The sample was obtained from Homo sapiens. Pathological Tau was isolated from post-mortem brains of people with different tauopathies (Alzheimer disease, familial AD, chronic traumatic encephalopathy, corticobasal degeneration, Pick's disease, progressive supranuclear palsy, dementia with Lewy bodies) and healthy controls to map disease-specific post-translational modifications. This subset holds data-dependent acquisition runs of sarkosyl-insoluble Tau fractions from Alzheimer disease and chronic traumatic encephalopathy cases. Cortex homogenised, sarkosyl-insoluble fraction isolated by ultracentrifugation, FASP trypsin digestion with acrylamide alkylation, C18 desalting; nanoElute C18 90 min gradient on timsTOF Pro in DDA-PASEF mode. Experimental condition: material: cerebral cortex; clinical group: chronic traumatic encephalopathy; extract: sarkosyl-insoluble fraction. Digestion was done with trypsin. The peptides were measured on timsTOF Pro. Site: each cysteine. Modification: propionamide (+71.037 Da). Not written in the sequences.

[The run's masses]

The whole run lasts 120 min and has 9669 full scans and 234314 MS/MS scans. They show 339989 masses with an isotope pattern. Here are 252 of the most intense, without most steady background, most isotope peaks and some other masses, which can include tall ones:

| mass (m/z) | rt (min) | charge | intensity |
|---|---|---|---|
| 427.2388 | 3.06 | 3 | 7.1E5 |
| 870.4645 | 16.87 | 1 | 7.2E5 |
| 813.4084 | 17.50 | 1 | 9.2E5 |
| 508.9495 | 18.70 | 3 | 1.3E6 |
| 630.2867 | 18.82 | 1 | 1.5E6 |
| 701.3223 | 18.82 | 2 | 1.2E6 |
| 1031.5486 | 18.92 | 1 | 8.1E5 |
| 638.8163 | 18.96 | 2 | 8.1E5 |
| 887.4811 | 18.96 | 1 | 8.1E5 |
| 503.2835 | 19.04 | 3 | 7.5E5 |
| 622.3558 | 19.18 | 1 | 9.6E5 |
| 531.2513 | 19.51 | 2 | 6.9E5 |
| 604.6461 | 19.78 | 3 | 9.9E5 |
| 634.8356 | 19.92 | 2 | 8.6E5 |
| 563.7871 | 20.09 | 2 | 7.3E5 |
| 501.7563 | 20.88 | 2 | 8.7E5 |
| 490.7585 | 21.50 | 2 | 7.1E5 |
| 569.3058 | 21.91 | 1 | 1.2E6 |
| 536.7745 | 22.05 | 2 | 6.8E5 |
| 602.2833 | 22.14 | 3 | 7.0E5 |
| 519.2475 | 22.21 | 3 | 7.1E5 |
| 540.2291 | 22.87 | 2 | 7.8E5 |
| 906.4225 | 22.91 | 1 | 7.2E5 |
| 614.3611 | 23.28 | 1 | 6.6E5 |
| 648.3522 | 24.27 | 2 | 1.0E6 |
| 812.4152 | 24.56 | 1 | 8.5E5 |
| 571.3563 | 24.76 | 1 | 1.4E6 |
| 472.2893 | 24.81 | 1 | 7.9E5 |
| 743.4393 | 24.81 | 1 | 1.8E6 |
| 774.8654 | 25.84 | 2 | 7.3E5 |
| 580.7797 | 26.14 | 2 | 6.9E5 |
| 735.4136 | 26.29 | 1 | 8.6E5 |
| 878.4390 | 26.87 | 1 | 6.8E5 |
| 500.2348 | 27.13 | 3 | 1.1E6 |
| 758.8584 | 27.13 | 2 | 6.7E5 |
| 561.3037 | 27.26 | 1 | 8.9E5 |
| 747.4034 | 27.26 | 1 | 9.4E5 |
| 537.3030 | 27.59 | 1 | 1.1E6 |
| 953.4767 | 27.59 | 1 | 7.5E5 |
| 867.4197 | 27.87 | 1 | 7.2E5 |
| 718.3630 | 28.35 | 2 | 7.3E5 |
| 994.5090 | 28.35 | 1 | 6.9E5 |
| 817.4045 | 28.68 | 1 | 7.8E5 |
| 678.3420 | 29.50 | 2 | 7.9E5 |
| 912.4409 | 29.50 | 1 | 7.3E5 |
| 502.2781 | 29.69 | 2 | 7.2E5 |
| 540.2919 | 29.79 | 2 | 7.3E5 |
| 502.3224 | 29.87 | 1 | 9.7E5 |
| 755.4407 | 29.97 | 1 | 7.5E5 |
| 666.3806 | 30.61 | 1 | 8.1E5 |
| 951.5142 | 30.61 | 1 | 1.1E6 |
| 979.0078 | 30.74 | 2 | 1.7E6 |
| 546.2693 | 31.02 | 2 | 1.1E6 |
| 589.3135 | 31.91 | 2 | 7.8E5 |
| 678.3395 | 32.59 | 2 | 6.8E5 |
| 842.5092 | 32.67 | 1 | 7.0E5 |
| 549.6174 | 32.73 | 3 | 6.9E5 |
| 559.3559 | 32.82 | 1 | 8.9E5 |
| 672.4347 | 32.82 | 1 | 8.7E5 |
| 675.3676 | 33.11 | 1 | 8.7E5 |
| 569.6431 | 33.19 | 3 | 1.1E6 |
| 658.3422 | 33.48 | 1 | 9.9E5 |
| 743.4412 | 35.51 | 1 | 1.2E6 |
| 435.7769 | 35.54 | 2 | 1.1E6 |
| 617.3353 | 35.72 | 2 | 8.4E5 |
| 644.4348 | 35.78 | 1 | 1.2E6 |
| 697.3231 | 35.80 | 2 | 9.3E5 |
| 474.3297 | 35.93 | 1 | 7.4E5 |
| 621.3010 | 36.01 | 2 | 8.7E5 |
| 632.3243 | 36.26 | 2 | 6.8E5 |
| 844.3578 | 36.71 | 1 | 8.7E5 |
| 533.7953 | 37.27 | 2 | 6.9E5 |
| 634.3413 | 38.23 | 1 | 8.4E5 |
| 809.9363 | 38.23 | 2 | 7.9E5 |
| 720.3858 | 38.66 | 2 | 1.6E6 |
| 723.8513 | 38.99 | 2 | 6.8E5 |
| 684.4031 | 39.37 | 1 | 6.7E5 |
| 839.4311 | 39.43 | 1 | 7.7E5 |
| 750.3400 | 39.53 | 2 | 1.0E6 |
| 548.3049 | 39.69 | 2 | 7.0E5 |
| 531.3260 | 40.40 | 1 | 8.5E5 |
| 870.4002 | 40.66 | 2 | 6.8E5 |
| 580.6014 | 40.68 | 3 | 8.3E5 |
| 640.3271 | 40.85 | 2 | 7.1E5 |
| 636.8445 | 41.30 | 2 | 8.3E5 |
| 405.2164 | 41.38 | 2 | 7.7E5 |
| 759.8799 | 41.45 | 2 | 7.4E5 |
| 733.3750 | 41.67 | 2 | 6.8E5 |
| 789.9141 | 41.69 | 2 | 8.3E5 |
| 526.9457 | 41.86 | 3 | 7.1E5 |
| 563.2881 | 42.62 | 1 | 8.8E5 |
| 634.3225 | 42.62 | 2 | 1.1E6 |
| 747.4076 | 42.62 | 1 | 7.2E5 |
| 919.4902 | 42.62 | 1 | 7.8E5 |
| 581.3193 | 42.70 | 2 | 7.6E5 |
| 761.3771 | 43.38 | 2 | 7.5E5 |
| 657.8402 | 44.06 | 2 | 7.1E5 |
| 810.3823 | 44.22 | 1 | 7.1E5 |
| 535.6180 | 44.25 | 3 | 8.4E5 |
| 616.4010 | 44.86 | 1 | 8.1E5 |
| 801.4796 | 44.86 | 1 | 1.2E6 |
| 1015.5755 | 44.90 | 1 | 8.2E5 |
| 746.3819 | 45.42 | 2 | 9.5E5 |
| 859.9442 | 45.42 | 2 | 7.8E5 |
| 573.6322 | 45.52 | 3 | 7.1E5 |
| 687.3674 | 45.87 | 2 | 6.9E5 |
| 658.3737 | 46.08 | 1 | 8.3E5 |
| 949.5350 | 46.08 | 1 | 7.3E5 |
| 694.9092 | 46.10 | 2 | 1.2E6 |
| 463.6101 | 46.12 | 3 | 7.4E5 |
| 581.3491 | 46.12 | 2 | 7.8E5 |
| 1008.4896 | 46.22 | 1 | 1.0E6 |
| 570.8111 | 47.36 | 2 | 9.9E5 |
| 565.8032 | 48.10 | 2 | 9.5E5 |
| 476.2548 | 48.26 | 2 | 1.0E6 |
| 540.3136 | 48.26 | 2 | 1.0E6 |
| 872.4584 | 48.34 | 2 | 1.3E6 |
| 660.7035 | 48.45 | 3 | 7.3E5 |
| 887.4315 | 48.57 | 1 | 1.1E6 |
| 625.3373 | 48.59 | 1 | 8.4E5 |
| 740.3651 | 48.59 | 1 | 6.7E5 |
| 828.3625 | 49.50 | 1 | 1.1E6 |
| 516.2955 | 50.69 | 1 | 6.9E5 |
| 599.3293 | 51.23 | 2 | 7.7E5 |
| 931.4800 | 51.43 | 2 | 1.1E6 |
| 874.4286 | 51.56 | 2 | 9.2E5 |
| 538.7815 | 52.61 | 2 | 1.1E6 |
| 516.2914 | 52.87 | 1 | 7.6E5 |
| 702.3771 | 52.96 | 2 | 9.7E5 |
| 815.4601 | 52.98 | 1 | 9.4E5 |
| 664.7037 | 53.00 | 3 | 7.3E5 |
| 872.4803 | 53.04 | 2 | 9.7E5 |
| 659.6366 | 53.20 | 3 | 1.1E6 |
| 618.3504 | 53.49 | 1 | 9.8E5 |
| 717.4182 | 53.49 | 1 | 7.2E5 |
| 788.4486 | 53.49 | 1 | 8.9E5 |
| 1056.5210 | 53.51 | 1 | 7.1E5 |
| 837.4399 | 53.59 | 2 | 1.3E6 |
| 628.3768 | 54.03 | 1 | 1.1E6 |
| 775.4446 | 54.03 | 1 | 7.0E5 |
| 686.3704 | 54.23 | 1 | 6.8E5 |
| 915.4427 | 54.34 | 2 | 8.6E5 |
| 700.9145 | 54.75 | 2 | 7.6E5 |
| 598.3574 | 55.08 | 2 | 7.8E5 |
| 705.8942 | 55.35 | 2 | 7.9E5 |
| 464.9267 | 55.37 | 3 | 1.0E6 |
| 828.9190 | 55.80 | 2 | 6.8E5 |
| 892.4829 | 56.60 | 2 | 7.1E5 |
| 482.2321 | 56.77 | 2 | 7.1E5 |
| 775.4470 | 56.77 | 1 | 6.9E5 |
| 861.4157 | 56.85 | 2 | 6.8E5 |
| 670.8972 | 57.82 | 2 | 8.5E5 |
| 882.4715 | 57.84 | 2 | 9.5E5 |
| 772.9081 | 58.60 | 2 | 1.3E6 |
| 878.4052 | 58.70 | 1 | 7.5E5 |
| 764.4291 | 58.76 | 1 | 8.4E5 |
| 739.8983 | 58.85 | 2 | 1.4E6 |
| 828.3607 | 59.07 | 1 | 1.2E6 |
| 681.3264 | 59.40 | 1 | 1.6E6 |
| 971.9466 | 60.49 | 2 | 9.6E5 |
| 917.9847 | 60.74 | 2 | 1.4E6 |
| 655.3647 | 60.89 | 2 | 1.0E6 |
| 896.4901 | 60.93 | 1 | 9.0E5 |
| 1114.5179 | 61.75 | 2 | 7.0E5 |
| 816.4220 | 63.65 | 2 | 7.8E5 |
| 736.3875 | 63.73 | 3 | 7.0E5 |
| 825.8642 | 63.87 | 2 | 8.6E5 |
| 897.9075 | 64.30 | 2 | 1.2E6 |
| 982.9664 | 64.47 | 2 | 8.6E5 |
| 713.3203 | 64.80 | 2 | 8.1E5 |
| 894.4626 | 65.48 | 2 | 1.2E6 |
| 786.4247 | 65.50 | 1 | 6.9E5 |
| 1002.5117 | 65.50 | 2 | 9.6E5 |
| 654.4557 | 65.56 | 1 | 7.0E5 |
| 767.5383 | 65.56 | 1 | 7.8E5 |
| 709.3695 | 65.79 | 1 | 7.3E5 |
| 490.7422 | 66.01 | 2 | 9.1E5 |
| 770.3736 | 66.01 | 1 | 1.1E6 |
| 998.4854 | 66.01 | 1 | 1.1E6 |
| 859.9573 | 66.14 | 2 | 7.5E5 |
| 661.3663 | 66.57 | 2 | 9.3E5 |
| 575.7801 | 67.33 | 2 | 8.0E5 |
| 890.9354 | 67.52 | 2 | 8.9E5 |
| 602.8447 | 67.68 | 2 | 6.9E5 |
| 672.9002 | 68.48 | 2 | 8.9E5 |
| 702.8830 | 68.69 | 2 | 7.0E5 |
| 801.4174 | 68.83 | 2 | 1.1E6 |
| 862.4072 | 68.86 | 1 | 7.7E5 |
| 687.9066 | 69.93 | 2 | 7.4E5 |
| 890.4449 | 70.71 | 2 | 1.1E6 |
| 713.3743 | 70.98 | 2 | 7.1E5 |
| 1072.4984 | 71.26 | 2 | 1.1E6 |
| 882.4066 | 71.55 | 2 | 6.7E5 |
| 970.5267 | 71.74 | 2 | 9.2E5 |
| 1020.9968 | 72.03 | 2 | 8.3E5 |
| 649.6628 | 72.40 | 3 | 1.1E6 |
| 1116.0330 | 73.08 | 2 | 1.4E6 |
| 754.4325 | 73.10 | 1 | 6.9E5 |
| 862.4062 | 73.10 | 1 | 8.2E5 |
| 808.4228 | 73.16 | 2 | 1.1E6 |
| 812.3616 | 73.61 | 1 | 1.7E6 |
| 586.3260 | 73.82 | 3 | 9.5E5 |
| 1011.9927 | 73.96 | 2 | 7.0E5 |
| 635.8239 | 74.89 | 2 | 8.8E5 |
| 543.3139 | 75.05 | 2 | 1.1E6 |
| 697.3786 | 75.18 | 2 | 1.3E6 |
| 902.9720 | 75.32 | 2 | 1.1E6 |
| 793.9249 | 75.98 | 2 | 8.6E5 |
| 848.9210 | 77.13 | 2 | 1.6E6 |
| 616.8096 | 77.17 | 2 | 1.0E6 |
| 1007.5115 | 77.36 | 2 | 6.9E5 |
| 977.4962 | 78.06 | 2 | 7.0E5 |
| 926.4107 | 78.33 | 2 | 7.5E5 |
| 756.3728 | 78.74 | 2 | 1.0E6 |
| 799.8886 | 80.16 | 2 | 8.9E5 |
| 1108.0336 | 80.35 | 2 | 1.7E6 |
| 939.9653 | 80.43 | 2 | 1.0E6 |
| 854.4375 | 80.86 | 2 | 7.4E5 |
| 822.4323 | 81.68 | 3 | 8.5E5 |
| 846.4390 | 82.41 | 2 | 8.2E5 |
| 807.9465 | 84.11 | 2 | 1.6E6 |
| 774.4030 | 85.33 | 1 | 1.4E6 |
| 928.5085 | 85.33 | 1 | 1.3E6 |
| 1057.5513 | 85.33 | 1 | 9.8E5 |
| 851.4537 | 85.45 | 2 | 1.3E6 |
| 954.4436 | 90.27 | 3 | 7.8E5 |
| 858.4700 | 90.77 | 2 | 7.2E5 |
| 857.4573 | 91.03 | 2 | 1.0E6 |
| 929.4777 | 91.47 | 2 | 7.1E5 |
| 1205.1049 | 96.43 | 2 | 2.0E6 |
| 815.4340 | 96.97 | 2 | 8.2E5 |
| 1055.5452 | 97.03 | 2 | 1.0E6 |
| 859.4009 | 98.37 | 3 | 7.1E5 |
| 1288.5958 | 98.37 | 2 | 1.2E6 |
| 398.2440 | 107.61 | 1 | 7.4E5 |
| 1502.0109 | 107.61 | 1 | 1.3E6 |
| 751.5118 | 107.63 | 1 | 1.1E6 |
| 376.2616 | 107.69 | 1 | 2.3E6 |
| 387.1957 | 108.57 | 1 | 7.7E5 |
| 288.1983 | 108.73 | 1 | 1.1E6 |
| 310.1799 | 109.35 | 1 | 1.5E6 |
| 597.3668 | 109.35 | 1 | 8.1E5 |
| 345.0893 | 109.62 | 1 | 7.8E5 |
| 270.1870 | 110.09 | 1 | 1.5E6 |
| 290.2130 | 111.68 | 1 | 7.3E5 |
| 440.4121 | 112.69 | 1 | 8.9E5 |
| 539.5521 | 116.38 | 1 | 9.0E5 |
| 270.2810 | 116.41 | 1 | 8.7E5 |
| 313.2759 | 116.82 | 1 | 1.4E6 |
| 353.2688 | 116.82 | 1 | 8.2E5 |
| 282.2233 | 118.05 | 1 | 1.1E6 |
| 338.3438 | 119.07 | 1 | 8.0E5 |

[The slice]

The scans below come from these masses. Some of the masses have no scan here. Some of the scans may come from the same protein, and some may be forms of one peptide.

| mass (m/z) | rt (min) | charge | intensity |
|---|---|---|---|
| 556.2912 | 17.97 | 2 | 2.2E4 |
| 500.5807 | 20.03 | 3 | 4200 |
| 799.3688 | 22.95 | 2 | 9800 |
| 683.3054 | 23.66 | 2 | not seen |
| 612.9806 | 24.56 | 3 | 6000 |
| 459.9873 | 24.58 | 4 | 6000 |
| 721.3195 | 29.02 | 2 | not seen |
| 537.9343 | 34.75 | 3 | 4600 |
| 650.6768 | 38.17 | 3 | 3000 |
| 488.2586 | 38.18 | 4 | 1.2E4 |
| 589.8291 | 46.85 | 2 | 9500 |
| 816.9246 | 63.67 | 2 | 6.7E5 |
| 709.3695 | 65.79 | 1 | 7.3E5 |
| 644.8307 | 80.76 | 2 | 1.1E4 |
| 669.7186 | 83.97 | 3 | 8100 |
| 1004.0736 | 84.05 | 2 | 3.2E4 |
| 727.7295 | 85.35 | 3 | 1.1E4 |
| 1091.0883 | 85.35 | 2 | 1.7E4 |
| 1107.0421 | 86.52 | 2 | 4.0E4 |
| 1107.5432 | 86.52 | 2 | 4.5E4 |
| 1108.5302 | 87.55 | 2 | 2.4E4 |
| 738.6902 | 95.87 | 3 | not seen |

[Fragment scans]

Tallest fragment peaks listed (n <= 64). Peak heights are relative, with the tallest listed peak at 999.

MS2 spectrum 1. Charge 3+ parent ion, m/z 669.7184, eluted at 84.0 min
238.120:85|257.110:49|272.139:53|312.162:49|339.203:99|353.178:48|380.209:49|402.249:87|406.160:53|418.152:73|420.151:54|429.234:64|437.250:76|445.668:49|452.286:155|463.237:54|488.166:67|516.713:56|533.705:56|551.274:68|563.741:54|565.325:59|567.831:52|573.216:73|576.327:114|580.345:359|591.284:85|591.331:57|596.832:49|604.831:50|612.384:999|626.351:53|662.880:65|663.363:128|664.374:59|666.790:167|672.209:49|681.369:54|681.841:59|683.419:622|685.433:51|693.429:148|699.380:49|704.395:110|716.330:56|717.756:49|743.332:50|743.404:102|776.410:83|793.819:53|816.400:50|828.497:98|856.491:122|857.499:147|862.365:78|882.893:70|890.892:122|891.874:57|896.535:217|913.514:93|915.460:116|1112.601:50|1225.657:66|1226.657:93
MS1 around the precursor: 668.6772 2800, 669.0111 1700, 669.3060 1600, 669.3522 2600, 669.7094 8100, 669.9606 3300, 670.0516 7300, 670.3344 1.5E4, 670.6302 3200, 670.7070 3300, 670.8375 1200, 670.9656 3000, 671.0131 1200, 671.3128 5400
Fragment ions: b3 at 339.203; y3 at 402.249; b4 at 452.286; y11^2+ at 576.327; b5 at 580.345; y5 at 612.384; y6 at 683.419; b6 at 693.429; int. PQIQLY at 743.404; a7 at 828.497; b7 at 856.491; y8 at 896.535; b8 at 913.514; b11 at 1225.657; b11 13C at 1226.657
Candidate: LPQIQLYGPTNVAPIINR, probability 0.99

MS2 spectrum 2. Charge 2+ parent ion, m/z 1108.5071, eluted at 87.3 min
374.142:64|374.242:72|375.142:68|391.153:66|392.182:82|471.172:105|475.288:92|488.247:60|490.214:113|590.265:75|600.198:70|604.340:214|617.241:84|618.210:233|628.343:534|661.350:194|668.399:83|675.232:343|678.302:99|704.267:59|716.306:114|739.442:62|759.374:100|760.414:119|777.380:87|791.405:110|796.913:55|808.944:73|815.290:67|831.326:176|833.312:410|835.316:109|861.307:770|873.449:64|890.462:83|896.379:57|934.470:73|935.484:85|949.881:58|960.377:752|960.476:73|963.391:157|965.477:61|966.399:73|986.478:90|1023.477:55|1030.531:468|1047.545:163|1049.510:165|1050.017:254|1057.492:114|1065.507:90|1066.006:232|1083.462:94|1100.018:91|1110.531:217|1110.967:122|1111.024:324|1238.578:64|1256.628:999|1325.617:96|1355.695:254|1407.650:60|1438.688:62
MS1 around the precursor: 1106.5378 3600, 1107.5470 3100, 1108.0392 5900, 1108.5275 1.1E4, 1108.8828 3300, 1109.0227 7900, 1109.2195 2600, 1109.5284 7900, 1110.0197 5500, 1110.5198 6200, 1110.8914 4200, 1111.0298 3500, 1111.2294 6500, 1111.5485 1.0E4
Fragment ions: b4 at 471.172; int. M(ox)GWV at 490.214; b5-H2O at 600.198; y6 at 604.340; int. PEM(ox)GW at 617.241; b5 at 618.210; b6 at 675.232; int. PEM(ox)GWV at 716.306; a7 at 833.312; b7 at 861.307; b8-CH4SO at 896.379; b8 at 960.377; y18^2+ at 986.478; y10 at 1030.531; y12 at 1256.628; y13 at 1355.695
Candidate: (ac)-SDPEM(ox)GWVPEPPTMTLGASR, probability 0.90
Likely interfering peptide: DLYANTVLSGGTTMYPGIADR, 2+, precursor 1108.04. Ions: b3 at 392.182; y6 at 628.343; b7 at 777.380; y7 at 791.405; b8 at 890.462; y12 at 1238.578; y13 at 1325.617

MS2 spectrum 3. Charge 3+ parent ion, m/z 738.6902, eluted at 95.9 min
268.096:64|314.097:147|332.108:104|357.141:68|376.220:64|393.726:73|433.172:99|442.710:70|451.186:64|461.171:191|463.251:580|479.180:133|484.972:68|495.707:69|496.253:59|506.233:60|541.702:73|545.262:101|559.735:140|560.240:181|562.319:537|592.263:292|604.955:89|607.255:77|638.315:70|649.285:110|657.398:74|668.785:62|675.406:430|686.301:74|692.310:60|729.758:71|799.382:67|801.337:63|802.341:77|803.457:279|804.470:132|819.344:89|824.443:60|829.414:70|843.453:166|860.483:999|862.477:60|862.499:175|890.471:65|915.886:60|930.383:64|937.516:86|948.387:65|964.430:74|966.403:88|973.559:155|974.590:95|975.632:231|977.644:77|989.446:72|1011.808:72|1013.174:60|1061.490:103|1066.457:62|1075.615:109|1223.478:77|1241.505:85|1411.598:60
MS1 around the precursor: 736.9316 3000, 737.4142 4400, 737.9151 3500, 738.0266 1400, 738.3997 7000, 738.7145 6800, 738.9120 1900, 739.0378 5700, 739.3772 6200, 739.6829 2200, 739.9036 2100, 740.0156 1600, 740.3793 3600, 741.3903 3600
Fragment ions: b3-H2O at 314.097; b3 at 332.108; y3 at 376.220; y7-NH3^2+ at 393.726; a4 at 451.186; b4-H2O at 461.171; y4 at 463.251; b4 at 479.180; y5 at 562.319; b5 at 592.263; b6 at 649.285; y6-H2O at 657.398; y6 at 675.406; y7 at 803.457; b8-H2O at 819.344; y8-NH3 at 843.453; y8 at 860.483; b9-H2O at 948.387; b9 at 966.403; y9 at 973.559; b11-H2O at 1223.478; b11 at 1241.505; b13 at 1411.598
Candidate: N(deam)DTFLGSTECTLGQIVSQTK, probability 0.98

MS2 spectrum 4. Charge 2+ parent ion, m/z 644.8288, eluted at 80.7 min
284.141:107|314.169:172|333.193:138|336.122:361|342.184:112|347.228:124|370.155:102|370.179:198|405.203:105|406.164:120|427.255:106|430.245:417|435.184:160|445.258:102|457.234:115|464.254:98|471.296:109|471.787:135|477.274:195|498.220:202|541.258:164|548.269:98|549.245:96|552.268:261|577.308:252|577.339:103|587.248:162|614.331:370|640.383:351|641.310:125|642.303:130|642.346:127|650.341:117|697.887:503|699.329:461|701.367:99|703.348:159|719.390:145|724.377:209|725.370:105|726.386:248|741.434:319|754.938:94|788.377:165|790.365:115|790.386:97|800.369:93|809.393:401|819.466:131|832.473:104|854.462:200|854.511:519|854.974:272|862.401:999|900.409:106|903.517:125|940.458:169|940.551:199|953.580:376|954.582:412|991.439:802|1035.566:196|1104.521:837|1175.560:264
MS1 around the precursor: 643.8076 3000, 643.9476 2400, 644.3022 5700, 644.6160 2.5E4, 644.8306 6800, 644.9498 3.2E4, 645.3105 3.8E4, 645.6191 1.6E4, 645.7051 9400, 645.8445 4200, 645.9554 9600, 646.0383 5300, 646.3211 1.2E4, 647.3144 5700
Fragment ions: int. ALE at 314.169; y3 at 405.203; b4 at 427.255; y4 at 552.268; int. EYFF at 587.248; y5 at 699.329; b6-H2O at 719.390; y6 at 862.401; y7 at 991.439; y8 at 1104.521; y9 at 1175.560
Candidate: LALEYFFEEK, probability 0.99

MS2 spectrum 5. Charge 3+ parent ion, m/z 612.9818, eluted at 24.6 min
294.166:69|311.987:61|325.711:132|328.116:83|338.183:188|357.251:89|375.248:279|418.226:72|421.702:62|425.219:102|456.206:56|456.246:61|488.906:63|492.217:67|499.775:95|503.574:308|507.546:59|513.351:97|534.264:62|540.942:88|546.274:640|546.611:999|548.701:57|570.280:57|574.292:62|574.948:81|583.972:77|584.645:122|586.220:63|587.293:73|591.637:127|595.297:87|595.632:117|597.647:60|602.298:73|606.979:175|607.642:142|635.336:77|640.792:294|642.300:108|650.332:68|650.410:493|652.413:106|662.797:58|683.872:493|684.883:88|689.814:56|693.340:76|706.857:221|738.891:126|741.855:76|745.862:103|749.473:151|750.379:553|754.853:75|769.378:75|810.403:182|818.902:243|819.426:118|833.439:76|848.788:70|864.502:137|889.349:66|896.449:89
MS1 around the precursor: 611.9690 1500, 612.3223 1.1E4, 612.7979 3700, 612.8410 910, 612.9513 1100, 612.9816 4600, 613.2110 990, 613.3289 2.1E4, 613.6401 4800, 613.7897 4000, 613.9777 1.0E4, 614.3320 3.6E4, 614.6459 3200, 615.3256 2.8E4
Fragment ions: y5^2+ at 325.711; b3 at 338.183; y3 at 357.251; y6^2+ at 375.248; b4 at 425.219; y4 at 513.351; y13^3+ at 546.274; y13^3+ 13C at 546.611; y14^3+ at 583.972; prec-H2O^3+ at 606.979; y5 at 650.410; b11^2+ at 662.797; y11^2+ at 706.857; y12-NH3^2+ at 741.855; y6 at 749.473; y12^2+ at 750.379; y13-NH3^2+ at 810.403; y13^2+ at 818.902; y7 at 864.502
Candidate: SLHSLCSCDVHRPLK, probability 0.99

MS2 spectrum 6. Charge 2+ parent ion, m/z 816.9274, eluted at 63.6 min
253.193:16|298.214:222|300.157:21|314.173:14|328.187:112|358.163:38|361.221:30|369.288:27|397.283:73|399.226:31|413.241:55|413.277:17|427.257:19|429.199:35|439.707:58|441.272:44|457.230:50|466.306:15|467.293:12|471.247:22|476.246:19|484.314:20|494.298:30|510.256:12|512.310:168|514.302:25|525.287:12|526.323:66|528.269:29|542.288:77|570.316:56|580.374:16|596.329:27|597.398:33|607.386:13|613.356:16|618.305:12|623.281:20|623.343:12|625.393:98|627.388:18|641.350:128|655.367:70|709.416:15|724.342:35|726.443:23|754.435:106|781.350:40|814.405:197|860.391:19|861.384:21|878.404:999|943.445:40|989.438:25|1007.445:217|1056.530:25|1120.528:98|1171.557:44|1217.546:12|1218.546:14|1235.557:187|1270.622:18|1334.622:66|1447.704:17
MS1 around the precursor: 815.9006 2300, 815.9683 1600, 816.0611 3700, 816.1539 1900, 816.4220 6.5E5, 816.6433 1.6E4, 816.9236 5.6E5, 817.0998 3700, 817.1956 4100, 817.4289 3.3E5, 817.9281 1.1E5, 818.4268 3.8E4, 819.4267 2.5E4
Fragment ions: none made
Candidate: unassigned
Several fragments fit a peptide of similar m/z: AILVDLEPGTM(ox)DSVR, 2+, precursor 816.42. Ions: b3 at 298.214; y3 at 361.221; b4 at 397.283; y4 at 476.246; b5 at 512.310; y5 at 623.281; b6 at 625.393; b7 at 754.435; y7 at 781.350; y8 at 878.404; y9 at 1007.445; y10 at 1120.528; y11 at 1235.557; y12 at 1334.622; y13 at 1447.704

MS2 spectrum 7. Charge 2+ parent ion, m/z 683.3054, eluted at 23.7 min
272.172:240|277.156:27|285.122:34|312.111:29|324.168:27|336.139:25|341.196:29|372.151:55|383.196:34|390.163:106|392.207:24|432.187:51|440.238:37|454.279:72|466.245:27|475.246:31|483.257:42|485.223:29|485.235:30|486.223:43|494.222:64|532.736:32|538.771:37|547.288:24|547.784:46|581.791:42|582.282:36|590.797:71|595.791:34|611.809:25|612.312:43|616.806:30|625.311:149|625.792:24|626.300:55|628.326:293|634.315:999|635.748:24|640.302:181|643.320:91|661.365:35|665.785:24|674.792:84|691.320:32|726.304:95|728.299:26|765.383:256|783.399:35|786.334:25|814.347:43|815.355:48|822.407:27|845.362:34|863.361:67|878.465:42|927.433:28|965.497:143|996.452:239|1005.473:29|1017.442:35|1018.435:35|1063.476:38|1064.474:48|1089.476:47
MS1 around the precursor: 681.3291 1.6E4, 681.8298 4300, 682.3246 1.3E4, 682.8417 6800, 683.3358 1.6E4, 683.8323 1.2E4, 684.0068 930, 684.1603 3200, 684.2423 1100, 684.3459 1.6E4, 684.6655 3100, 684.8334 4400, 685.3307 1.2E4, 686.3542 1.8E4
Fragment ions: y2 at 272.172; b3-H2O at 285.122; int. HC at 312.111; y3-H3PO4 at 341.196; b4-H2O at 372.151; y6-H3PO4^2+ at 383.196; b4 at 390.163; y6^2+ at 432.187; y4-H3PO4 at 454.279; int. QSLH at 466.245; y8-H3PO4^2+ at 483.257; b5-H2O at 485.235; b5-NH3 at 486.223; y9-H3PO4^2+ at 547.288; y10-H3PO4^2+ at 590.797; a6 at 612.312; y5-H3PO4 at 628.326; prec-H3PO4^2+ at 634.315; b6 at 640.302; prec-NH3^2+ at 674.792; y5 at 726.304; y6-H3PO4 at 765.383; b7 at 814.347; y6-H2O at 845.362; y6 at 863.361; y7-H3PO4 at 878.465; b8 at 927.433; y8-H3PO4 at 965.497; b9-H3PO4 at 996.452; y8 at 1063.476; y8 13C at 1064.474
Candidate: SSQSLHCLS(ph)PR, probability 0.99

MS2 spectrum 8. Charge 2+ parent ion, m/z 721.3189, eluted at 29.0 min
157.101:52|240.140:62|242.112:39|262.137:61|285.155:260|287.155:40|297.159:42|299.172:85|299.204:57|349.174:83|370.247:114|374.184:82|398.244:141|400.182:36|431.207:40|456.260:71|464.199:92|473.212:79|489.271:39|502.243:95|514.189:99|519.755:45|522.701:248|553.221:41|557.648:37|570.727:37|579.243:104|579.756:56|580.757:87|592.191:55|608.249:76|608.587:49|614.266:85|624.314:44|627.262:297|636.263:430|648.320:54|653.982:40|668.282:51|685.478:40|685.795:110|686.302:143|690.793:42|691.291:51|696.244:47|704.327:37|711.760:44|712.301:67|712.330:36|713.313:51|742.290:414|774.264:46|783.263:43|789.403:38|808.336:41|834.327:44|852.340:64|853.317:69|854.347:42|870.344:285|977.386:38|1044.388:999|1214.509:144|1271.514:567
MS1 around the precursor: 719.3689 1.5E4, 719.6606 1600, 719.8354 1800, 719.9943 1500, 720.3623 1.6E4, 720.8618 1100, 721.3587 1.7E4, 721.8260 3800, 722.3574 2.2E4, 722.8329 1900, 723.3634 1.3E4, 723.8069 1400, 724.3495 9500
Fragment ions: y2 at 262.137; b4 at 285.155; y3 at 349.174; a5 at 370.247; b5 at 398.244; y4 at 464.199; y8-NH3^2+ at 514.189; y8^2+ at 522.701; y9-NH3^2+ at 570.727; y9^2+ at 579.243; y5 at 627.262; y11^2+ at 636.263; y12^2+ at 685.795; y12^2+ 13C at 686.302; prec-H2O^2+ at 712.301; y6 at 742.290; y7-H2O at 852.340; y7-NH3 at 853.317; y7 at 870.344; y8 at 1044.388; y10 at 1214.509; y11 at 1271.514
Candidate: AVGGICQDYDSDK, probability 0.99

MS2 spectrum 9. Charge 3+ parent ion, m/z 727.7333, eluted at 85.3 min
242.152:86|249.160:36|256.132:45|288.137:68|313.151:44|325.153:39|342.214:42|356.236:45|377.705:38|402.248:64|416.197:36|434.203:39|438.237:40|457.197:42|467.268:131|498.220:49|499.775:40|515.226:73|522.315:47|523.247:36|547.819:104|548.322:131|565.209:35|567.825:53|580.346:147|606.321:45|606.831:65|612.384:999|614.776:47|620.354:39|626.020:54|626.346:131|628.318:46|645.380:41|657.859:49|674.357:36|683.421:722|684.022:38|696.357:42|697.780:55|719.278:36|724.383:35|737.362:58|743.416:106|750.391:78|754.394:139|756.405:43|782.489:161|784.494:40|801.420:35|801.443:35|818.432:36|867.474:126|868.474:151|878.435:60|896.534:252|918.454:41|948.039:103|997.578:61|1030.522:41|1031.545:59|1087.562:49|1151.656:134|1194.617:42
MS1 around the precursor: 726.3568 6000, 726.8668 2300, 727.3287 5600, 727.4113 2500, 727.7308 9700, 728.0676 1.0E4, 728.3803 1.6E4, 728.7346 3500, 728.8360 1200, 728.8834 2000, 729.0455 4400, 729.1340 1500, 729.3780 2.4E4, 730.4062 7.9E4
Compared with scan 1, this peptide measures about 174.04 Da heavier. The peaks in common include that scan's y3, y5, y6 and y8. Moved by the same mass: that scan's b5 to 754.394 (b6 here), b6 to 867.474 (b7 here), b8 to 1087.562 (b9 here).
Fragment ions: int. QI at 242.152; int. GPT at 256.132; b2 at 288.137; int. PTN at 313.151; y6^2+ at 342.214; y3 at 402.248; y10^2+ at 547.819; y10^2+ 13C at 548.322; int. PQIQL at 580.346; y5 at 612.384; y12^2+ at 657.859; y6 at 683.421; b6-NH3 at 737.362; b6 at 754.394; y7 at 782.489; b7 at 867.474; y8 at 896.534; y9 at 997.578; b9 at 1087.562; y11 at 1151.656
Candidate: CLPQIQLYGPTNVAPIINR, probability 0.98

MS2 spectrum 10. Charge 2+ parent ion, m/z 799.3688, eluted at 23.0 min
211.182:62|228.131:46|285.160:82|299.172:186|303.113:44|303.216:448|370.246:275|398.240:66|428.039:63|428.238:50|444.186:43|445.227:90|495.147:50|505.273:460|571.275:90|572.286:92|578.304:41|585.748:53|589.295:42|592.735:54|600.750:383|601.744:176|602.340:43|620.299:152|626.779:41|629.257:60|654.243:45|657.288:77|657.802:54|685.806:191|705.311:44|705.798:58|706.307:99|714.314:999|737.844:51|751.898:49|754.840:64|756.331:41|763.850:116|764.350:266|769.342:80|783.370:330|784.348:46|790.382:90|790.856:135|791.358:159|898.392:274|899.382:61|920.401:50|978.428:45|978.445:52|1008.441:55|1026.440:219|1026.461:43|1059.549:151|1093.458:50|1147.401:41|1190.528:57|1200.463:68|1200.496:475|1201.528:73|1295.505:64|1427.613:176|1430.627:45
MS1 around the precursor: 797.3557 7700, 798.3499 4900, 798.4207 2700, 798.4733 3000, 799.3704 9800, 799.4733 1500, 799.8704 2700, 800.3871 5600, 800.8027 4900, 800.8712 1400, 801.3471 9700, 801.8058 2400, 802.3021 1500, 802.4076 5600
Relative to scan 8, this peptide measures about 156.10 Da heavier. The peaks in common include that scan's b4 and b5. Shifted by that mass: scan 8's y3 to 505.273 (y4 here), y4 to 620.299 (y5 here), y5 to 783.370 (y6 here), y6 to 898.392 (y7 here), y7 to 1026.440 (y8 here).
Fragment ions: b3 at 228.131; b4 at 285.160; int. CQ at 303.113; y2 at 303.216; a5 at 370.246; b5 at 398.240; y4 at 505.273; b6 at 572.286; y9^2+ at 600.750; y5 at 620.299; y10^2+ at 657.288; y11^2+ at 685.806; y12-H2O^2+ at 705.311; y12-NH3^2+ at 705.798; y12^2+ at 714.314; y13-H2O^2+ at 754.840; y13^2+ at 763.850; y6 at 783.370; prec-NH3^2+ at 790.856; prec-NH3^2+ 13C at 791.358; y7 at 898.392; b9 at 978.428; y8-H2O at 1008.441; y8 at 1026.440; b10 at 1093.458; y9 at 1200.496; b12 at 1295.505; y12 at 1427.613
Candidate: AVGGICQDYDSDKR, probability 0.99

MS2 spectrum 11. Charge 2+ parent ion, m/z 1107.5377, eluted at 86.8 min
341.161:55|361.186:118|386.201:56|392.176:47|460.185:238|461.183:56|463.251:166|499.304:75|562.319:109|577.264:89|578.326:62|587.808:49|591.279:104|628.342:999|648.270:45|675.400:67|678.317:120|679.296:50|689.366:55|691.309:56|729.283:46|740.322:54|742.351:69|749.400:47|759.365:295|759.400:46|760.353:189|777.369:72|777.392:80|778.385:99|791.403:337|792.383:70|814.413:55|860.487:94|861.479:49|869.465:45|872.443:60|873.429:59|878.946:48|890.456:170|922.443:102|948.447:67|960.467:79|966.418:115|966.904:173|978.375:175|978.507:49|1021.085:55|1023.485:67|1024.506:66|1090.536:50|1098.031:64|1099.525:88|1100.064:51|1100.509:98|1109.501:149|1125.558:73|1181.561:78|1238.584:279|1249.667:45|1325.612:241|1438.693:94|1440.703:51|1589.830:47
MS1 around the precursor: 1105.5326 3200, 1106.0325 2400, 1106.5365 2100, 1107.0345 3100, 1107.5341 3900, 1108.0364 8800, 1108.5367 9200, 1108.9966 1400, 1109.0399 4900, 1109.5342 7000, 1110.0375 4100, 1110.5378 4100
Fragment ions: b4-H2O at 460.185; y4 at 463.251; y5 at 562.319; b5 at 591.279; y6 at 675.400; y8 at 861.479; y11 at 1249.667
Candidate: NDTFLGSTECTLGQ(deam)IVSQTK, probability 0.40; else NDTFLGSTECTLGQIVSQTK isolated at M+1, probability 0.35
A deamidated peptide is hard to tell from a heavier isotope of the unmodified one.

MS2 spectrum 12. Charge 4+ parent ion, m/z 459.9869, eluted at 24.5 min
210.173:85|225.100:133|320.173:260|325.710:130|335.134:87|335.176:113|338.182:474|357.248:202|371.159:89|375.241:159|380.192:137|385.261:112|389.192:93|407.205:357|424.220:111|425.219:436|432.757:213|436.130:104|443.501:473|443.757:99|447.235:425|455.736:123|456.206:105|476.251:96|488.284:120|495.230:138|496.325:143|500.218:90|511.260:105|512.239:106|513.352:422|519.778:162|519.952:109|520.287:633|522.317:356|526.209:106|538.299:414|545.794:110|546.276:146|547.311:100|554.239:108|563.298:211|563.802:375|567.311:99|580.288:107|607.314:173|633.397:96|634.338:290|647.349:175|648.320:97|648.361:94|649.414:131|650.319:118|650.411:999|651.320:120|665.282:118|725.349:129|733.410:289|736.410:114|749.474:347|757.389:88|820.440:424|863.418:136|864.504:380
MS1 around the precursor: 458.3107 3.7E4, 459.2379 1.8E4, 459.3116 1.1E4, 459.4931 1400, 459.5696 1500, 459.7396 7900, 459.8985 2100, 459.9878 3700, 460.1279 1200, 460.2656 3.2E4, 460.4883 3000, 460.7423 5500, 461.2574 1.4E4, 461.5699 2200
The same neutral mass as scan 5, at another charge and at about the same time. Recurring here: scan 5's y3, y4, y5, y5^2+, y6, y6^2+, y7 and y13^3+.
Fragment ions: int. HS at 225.100; b3-H2O at 320.173; y5^2+ at 325.710; b3 at 338.182; y3 at 357.248; y6^2+ at 375.241; b4-H2O at 407.205; b4 at 425.219; y7^2+ at 432.757; int. CSC at 436.130; prec-NH3^4+ at 455.736; y4-NH3 at 496.325; y8-NH3^2+ at 511.260; y4 at 513.352; y8^2+ at 519.778; b5-H2O at 520.287; int. CDVH at 526.209; b5 at 538.299; y13^3+ at 546.276; y9^2+ at 563.298; y10^2+ at 650.319; y5 at 650.411; y6 at 749.474; y7 at 864.504
Candidate: SLHSLCSCDVHRPLK, probability 0.99

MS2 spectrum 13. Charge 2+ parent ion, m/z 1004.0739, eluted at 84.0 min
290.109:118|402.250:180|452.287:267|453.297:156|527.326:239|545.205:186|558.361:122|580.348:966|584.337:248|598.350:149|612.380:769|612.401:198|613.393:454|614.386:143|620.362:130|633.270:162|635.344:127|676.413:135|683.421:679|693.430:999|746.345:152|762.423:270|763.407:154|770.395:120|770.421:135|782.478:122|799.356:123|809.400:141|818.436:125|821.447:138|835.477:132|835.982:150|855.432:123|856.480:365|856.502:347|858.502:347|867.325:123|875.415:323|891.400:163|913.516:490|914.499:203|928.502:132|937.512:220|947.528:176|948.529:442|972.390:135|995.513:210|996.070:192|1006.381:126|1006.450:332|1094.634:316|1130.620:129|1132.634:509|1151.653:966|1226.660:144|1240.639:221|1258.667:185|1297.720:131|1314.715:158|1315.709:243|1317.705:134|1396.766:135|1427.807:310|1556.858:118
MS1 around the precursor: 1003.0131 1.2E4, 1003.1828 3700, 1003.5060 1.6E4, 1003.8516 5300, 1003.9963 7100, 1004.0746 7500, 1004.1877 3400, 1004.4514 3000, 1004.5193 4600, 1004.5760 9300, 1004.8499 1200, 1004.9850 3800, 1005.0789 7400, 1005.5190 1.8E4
Same neutral mass as scan 1, in a different charge state and at about the same time. The peaks in common include scan 1's b4, b5, b6, b7, b8, y3, y5 and y6.
Fragment ions: y3 at 402.250; b4 at 452.287; b5 at 580.348; y5 at 612.380; b6-NH3 at 676.413; y6 at 683.421; b6 at 693.430; y7 at 782.478; b7 at 856.502; b8 at 913.516; y17^2+ at 947.528; y10 at 1094.634; y11 at 1151.653; y12 at 1314.715; y12 13C at 1315.709; y13 at 1427.807
Candidate: LPQIQLYGPTNVAPIINR, probability 0.99

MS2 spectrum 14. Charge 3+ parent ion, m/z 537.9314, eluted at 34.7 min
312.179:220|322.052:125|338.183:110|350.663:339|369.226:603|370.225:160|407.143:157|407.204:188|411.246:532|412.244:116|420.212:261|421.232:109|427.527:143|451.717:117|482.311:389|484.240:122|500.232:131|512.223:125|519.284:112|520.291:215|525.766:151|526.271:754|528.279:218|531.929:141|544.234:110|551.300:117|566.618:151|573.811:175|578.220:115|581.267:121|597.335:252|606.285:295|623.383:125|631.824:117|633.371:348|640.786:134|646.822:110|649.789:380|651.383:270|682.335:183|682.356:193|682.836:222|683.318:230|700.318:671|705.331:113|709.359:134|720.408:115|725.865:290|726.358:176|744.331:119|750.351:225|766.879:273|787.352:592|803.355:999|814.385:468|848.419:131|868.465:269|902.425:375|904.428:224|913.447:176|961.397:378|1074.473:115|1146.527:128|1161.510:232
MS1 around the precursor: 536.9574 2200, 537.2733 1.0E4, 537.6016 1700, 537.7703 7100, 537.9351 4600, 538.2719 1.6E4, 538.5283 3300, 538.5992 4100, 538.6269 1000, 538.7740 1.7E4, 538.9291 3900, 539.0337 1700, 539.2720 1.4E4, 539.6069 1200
Fragment ions: y2 at 312.179; int. SLH at 338.183; y5^2+ at 350.663; y3 at 411.246; y12^3+ at 500.232; b5-H2O at 520.291; y4 at 526.271; prec-H2O^3+ at 531.929; y9^2+ at 581.267; a6 at 623.383; b6-H2O at 633.371; y10-H2O^2+ at 640.786; y10^2+ at 649.789; b6 at 651.383; y5 at 700.318; y6 at 787.352; y7 at 961.397; y8 at 1074.473; y9 at 1161.510
Candidate: LSLHSLCSCDVHR, probability 0.99

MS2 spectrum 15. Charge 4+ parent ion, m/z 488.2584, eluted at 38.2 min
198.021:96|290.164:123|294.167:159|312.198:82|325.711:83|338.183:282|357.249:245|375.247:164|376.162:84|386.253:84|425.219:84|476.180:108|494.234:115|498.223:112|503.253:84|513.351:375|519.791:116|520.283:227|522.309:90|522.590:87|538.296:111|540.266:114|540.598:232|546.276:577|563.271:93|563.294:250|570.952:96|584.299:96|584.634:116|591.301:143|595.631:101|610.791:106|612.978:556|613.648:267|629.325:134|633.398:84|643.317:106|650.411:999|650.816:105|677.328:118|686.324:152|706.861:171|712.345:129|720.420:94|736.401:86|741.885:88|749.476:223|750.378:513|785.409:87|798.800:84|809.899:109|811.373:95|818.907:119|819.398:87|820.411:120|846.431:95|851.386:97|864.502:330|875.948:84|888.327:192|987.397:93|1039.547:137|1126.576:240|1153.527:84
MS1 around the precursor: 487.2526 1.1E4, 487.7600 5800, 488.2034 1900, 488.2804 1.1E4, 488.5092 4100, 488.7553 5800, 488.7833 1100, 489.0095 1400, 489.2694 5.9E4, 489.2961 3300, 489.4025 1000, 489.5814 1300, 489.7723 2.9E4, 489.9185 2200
Relative to scan 5, this peptide measures about 113.08 Da heavier. Recurring here: that scan's y5^2+, y6, y6^2+, y7, y11^2+, y12^2+, y13^2+ and y13^3+. Shifted by that mass: scan 5's b4 to 538.296 (b5 here).
Fragment ions: int. HR at 294.167; y5^2+ at 325.711; int. SLH at 338.183; y3 at 357.249; y6^2+ at 375.247; int. SCDV at 476.180; y4 at 513.351; b5-H2O at 520.283; b5 at 538.296; y13^3+ at 546.276; y9^2+ at 563.294; y15^3+ at 612.978; y5 at 650.411; y11^2+ at 706.861; y6 at 749.476; y12^2+ at 750.378; y13-H2O^2+ at 809.899; y13^2+ at 818.907; y7 at 864.502
Candidate: LSLHSLCSCDVHRPLK, probability 0.99

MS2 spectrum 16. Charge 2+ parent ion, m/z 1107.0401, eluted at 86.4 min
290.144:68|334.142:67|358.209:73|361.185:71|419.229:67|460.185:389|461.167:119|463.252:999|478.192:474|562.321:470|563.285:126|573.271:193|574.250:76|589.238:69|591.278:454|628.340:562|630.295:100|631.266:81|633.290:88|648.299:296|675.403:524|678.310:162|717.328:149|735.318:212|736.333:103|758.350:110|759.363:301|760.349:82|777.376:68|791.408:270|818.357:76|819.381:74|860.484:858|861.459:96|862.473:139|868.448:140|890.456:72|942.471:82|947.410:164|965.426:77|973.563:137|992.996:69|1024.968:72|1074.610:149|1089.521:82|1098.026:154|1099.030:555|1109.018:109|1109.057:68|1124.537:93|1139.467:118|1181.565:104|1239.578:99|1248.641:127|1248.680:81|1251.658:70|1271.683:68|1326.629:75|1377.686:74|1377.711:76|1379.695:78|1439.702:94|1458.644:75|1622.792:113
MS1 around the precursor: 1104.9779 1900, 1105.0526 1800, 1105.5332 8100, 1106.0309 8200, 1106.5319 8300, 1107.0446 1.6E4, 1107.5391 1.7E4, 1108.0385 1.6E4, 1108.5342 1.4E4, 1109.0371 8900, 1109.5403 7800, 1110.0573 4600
Against scan 3, the neutral mass is about 0.98 Da lighter. Shared peaks include that scan's y4, y5, y6, y8 and y9. Shifted by that mass: that scan's b4 to 478.192, b5 to 591.278, b6 to 648.299, b9 to 965.426.
Fragment ions: y3-H2O at 358.209; int. TFLG at 419.229; b4-H2O at 460.185; b4-NH3 at 461.167; y4 at 463.252; b4 at 478.192; y5 at 562.321; a5 at 563.285; b5-H2O at 573.271; b5-NH3 at 574.250; b5 at 591.278; b6-H2O at 630.295; b6-NH3 at 631.266; b6 at 648.299; y6 at 675.403; b7-H2O at 717.328; b8-H2O at 818.357; y8 at 860.484; y16^2+ at 868.448; b9-H2O at 947.410; b9 at 965.426; y9 at 973.563; y10 at 1074.610; prec-H2O^2+ at 1098.026; b10 at 1139.467; y11 at 1248.680; y12 at 1377.711; y15 at 1622.792
Candidate: NDTFLGSTECTLGQIVSQTK, probability 0.99
Likely interfering peptide: DLYANTVLSGGTTMYPGIADR, 2+, precursor 1108.04. Ions: y2 at 290.144; y3 at 361.185; y6 at 628.340; b6 at 678.310; b7 at 777.376; y7 at 791.408; b8 at 890.456; y10 at 1124.537; y11 at 1181.565

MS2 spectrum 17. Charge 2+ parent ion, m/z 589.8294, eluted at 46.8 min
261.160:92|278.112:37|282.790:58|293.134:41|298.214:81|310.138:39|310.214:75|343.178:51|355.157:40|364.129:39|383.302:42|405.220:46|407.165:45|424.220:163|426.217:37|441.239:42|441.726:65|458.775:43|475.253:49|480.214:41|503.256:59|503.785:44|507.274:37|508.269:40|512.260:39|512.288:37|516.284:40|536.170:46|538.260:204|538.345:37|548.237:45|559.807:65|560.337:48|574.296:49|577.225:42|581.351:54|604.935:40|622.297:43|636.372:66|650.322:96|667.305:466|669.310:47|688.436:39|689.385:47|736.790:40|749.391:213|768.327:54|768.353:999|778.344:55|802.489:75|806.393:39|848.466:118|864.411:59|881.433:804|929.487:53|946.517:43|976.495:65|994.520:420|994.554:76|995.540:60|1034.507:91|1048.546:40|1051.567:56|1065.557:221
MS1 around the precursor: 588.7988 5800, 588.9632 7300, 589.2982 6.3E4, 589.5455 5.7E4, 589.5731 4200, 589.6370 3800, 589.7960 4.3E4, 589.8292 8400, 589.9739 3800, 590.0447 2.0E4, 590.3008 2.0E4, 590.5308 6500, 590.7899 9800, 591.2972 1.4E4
Fragment ions: y3 at 261.160; int. NY at 278.112; b3 at 298.214; y4 at 424.220; y5 at 538.260; y6 at 667.305; y7 at 768.353; y8-NH3 at 864.411; y8 at 881.433; y9 at 994.520; y10-NH3 at 1048.546; y10 at 1065.557
Candidate: IAILTENYGGK, probability 0.99

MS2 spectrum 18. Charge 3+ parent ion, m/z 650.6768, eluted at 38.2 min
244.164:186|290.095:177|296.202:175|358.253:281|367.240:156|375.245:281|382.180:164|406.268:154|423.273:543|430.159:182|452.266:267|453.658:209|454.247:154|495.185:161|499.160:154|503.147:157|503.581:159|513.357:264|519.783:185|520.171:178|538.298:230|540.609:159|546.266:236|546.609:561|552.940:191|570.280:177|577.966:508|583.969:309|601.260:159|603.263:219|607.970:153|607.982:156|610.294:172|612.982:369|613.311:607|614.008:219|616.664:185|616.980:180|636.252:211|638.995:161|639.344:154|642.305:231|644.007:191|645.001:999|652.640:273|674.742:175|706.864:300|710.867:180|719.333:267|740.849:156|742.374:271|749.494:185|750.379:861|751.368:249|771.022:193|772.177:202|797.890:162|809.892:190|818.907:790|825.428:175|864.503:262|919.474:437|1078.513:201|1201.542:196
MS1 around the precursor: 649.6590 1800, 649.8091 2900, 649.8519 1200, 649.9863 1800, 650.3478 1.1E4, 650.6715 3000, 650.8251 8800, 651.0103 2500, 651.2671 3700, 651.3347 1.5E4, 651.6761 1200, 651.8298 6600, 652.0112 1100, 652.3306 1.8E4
The same neutral mass as scan 15, in a different charge state and at about the same time. Shared peaks include that scan's b5, y4, y6^2+, y7, y11^2+, y12^2+, y13^2+ and y15^3+.
Fragment ions: b3-H2O at 296.202; y6^2+ at 375.245; y4 at 513.357; y8^2+ at 519.783; b5 at 538.298; y14^3+ at 583.969; b10^2+ at 601.260; y15^3+ at 612.982; y15^3+ 13C at 613.311; prec-NH3^3+ at 645.001; y11^2+ at 706.864; b12^2+ at 719.333; y12^2+ at 750.379; y13-H2O^2+ at 809.892; y13^2+ at 818.907; b7 at 825.428; y7 at 864.503; b10 at 1201.542
Candidate: LSLHSLCSCDVHRPLK, probability 0.99

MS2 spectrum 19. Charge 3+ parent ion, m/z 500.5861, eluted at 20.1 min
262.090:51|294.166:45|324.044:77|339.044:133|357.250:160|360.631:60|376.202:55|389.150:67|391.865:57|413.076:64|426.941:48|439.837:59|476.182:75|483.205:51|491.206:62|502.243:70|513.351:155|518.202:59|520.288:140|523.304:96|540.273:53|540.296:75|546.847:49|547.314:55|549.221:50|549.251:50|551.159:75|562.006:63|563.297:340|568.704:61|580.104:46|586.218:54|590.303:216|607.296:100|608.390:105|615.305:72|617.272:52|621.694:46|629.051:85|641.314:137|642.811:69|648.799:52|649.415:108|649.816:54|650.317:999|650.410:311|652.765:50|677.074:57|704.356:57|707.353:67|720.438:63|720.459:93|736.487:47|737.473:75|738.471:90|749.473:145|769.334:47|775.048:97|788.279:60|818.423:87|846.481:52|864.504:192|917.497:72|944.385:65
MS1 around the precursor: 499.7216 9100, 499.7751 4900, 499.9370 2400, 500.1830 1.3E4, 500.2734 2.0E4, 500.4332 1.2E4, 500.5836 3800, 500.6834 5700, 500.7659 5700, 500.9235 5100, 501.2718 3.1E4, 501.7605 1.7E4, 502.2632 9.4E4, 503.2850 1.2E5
Relative to scan 12, this peptide measures about 337.18 Da lighter. Shared peaks include that scan's y3, y4, y5, y6, y7, y9^2+ and y10^2+.
Fragment ions: y3 at 357.250; int. CDV at 389.150; int. SCDV at 476.182; y4 at 513.351; int. CSCD at 551.159; y9^2+ at 563.297; y10-H2O^2+ at 641.314; y10^2+ at 650.317; y5 at 650.410; y6 at 749.473; y7 at 864.504
Candidate: SLCSCDVHRPLK, probability 0.99

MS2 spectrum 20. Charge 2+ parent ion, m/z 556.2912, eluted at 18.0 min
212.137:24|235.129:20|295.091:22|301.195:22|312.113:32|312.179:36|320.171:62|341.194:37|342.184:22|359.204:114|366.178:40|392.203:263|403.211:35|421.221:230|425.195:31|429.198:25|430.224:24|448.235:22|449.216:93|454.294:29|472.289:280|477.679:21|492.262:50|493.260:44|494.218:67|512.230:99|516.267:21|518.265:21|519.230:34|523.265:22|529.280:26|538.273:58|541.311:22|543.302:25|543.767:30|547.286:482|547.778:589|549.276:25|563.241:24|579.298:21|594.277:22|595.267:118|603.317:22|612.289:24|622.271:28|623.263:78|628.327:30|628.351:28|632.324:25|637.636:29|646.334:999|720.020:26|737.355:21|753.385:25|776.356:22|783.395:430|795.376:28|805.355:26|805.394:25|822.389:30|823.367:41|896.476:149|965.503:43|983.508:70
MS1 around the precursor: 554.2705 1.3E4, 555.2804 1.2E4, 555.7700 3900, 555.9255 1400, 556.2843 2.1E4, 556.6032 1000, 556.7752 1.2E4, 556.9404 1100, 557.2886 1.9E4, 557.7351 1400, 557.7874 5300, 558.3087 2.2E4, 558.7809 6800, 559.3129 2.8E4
Fragment ions: int. HC at 312.113; y3-H2O at 341.194; y3-NH3 at 342.184; y3 at 359.204; y6^2+ at 392.203; int. LHC at 425.195; b4-H2O at 448.235; b4-NH3 at 449.216; y4 at 472.289; y8^2+ at 492.262; int. SLHC at 512.230; prec-H2O^2+ at 547.286; prec-NH3^2+ at 547.778; b5-H2O at 622.271; b5-NH3 at 623.263; y5-H2O at 628.327; y5 at 646.334; b6 at 753.385; y6 at 783.395; b7-H2O at 822.389; b7-NH3 at 823.367; y7 at 896.476; y8-H2O at 965.503; y8 at 983.508
Candidate: QSLHCLSPR, probability 0.99

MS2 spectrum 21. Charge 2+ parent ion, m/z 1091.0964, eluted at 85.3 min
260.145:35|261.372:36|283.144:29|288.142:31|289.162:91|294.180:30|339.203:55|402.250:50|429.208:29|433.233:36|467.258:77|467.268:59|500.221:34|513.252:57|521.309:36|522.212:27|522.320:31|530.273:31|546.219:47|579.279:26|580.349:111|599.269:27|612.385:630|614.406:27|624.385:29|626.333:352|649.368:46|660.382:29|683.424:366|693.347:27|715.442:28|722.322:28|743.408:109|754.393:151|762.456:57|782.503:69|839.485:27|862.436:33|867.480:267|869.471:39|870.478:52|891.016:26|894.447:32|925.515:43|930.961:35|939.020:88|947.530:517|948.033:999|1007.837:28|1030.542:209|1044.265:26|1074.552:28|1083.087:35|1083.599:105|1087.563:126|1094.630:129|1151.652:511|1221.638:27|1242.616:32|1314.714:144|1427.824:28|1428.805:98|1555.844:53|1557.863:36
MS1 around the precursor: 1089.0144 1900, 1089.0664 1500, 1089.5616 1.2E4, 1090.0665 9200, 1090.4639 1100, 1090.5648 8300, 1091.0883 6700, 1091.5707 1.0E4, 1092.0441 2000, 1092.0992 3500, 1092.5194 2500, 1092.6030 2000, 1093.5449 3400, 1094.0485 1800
The same neutral mass as scan 9, in a different charge state and at about the same time. The peaks in common include scan 9's b6, b7, b9, y3, y5, y6, y7 and y11.
Fragment ions: a2 at 260.145; b2 at 288.142; y2 at 289.162; int. LPQ at 339.203; y3 at 402.250; b4 at 513.252; int. PQIQL at 580.349; y5 at 612.385; b5 at 626.333; y6 at 683.424; int. PQIQLY at 743.408; b6 at 754.393; y7 at 782.503; a7 at 839.485; b7 at 867.480; y17-NH3^2+ at 939.020; y17^2+ at 947.530; y17^2+ 13C at 948.033; b8 at 1030.542; b9 at 1087.563; y10 at 1094.630; y11 at 1151.652; y12 at 1314.714; y13 at 1427.824; y14 at 1555.844
Candidate: CLPQIQLYGPTNVAPIINR, probability 0.99

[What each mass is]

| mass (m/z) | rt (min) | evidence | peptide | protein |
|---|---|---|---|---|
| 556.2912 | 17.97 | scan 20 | QSLHCLSPR | CPNE6 |
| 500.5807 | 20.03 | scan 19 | SLCSCDVHRPLK | CPNE6 |
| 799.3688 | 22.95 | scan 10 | AVGGICQDYDSDKR | CPNE6 |
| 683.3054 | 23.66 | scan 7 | SSQSLHCLS(ph)PR | CPNE6 |
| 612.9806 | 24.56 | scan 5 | SLHSLCSCDVHRPLK | CPNE6 |
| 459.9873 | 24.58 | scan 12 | SLHSLCSCDVHRPLK | CPNE6 |
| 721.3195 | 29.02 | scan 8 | AVGGICQDYDSDK | CPNE6 |
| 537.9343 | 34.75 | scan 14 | LSLHSLCSCDVHR | CPNE6 |
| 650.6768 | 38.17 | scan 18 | LSLHSLCSCDVHRPLK | CPNE6 |
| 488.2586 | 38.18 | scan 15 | LSLHSLCSCDVHRPLK | CPNE6 |
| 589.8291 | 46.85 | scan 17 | IAILTENYGGK | TARS1 |
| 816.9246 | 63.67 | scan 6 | unassigned | - |
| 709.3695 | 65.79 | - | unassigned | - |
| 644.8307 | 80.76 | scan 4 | LALEYFFEEK | CPNE6 |
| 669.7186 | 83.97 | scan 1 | LPQIQLYGPTNVAPIINR | CPNE6 |
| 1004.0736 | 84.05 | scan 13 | LPQIQLYGPTNVAPIINR | CPNE6 |
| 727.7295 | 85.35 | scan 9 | CLPQIQLYGPTNVAPIINR | CPNE6 |
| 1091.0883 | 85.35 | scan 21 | CLPQIQLYGPTNVAPIINR | CPNE6 |
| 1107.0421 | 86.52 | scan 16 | NDTFLGSTECTLGQIVSQTK | CPNE6 |
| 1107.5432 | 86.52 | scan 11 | NDTFLGSTECTLGQ(deam)IVSQTK (only a guess) | CPNE6, if the peptide is right |
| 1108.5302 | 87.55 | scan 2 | (ac)-SDPEM(ox)GWVPEPPTMTLGASR | CPNE6 |
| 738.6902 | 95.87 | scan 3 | N(deam)DTFLGSTECTLGQIVSQTK | CPNE6 |

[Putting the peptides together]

- Scans 1, 2, 3, 4, 5, 7, 8, 9, 10, 12, 13, 14, 15, 16, 18, 19, 20 and 21: 13 peptides of Copine-6 (CPNE6, O95741). These scans cover residues 2-21, 75-84, 103-122, 209-224, 322-332, 343-356 and 400-418 of its 557 residues. Scan 11 may belong here too.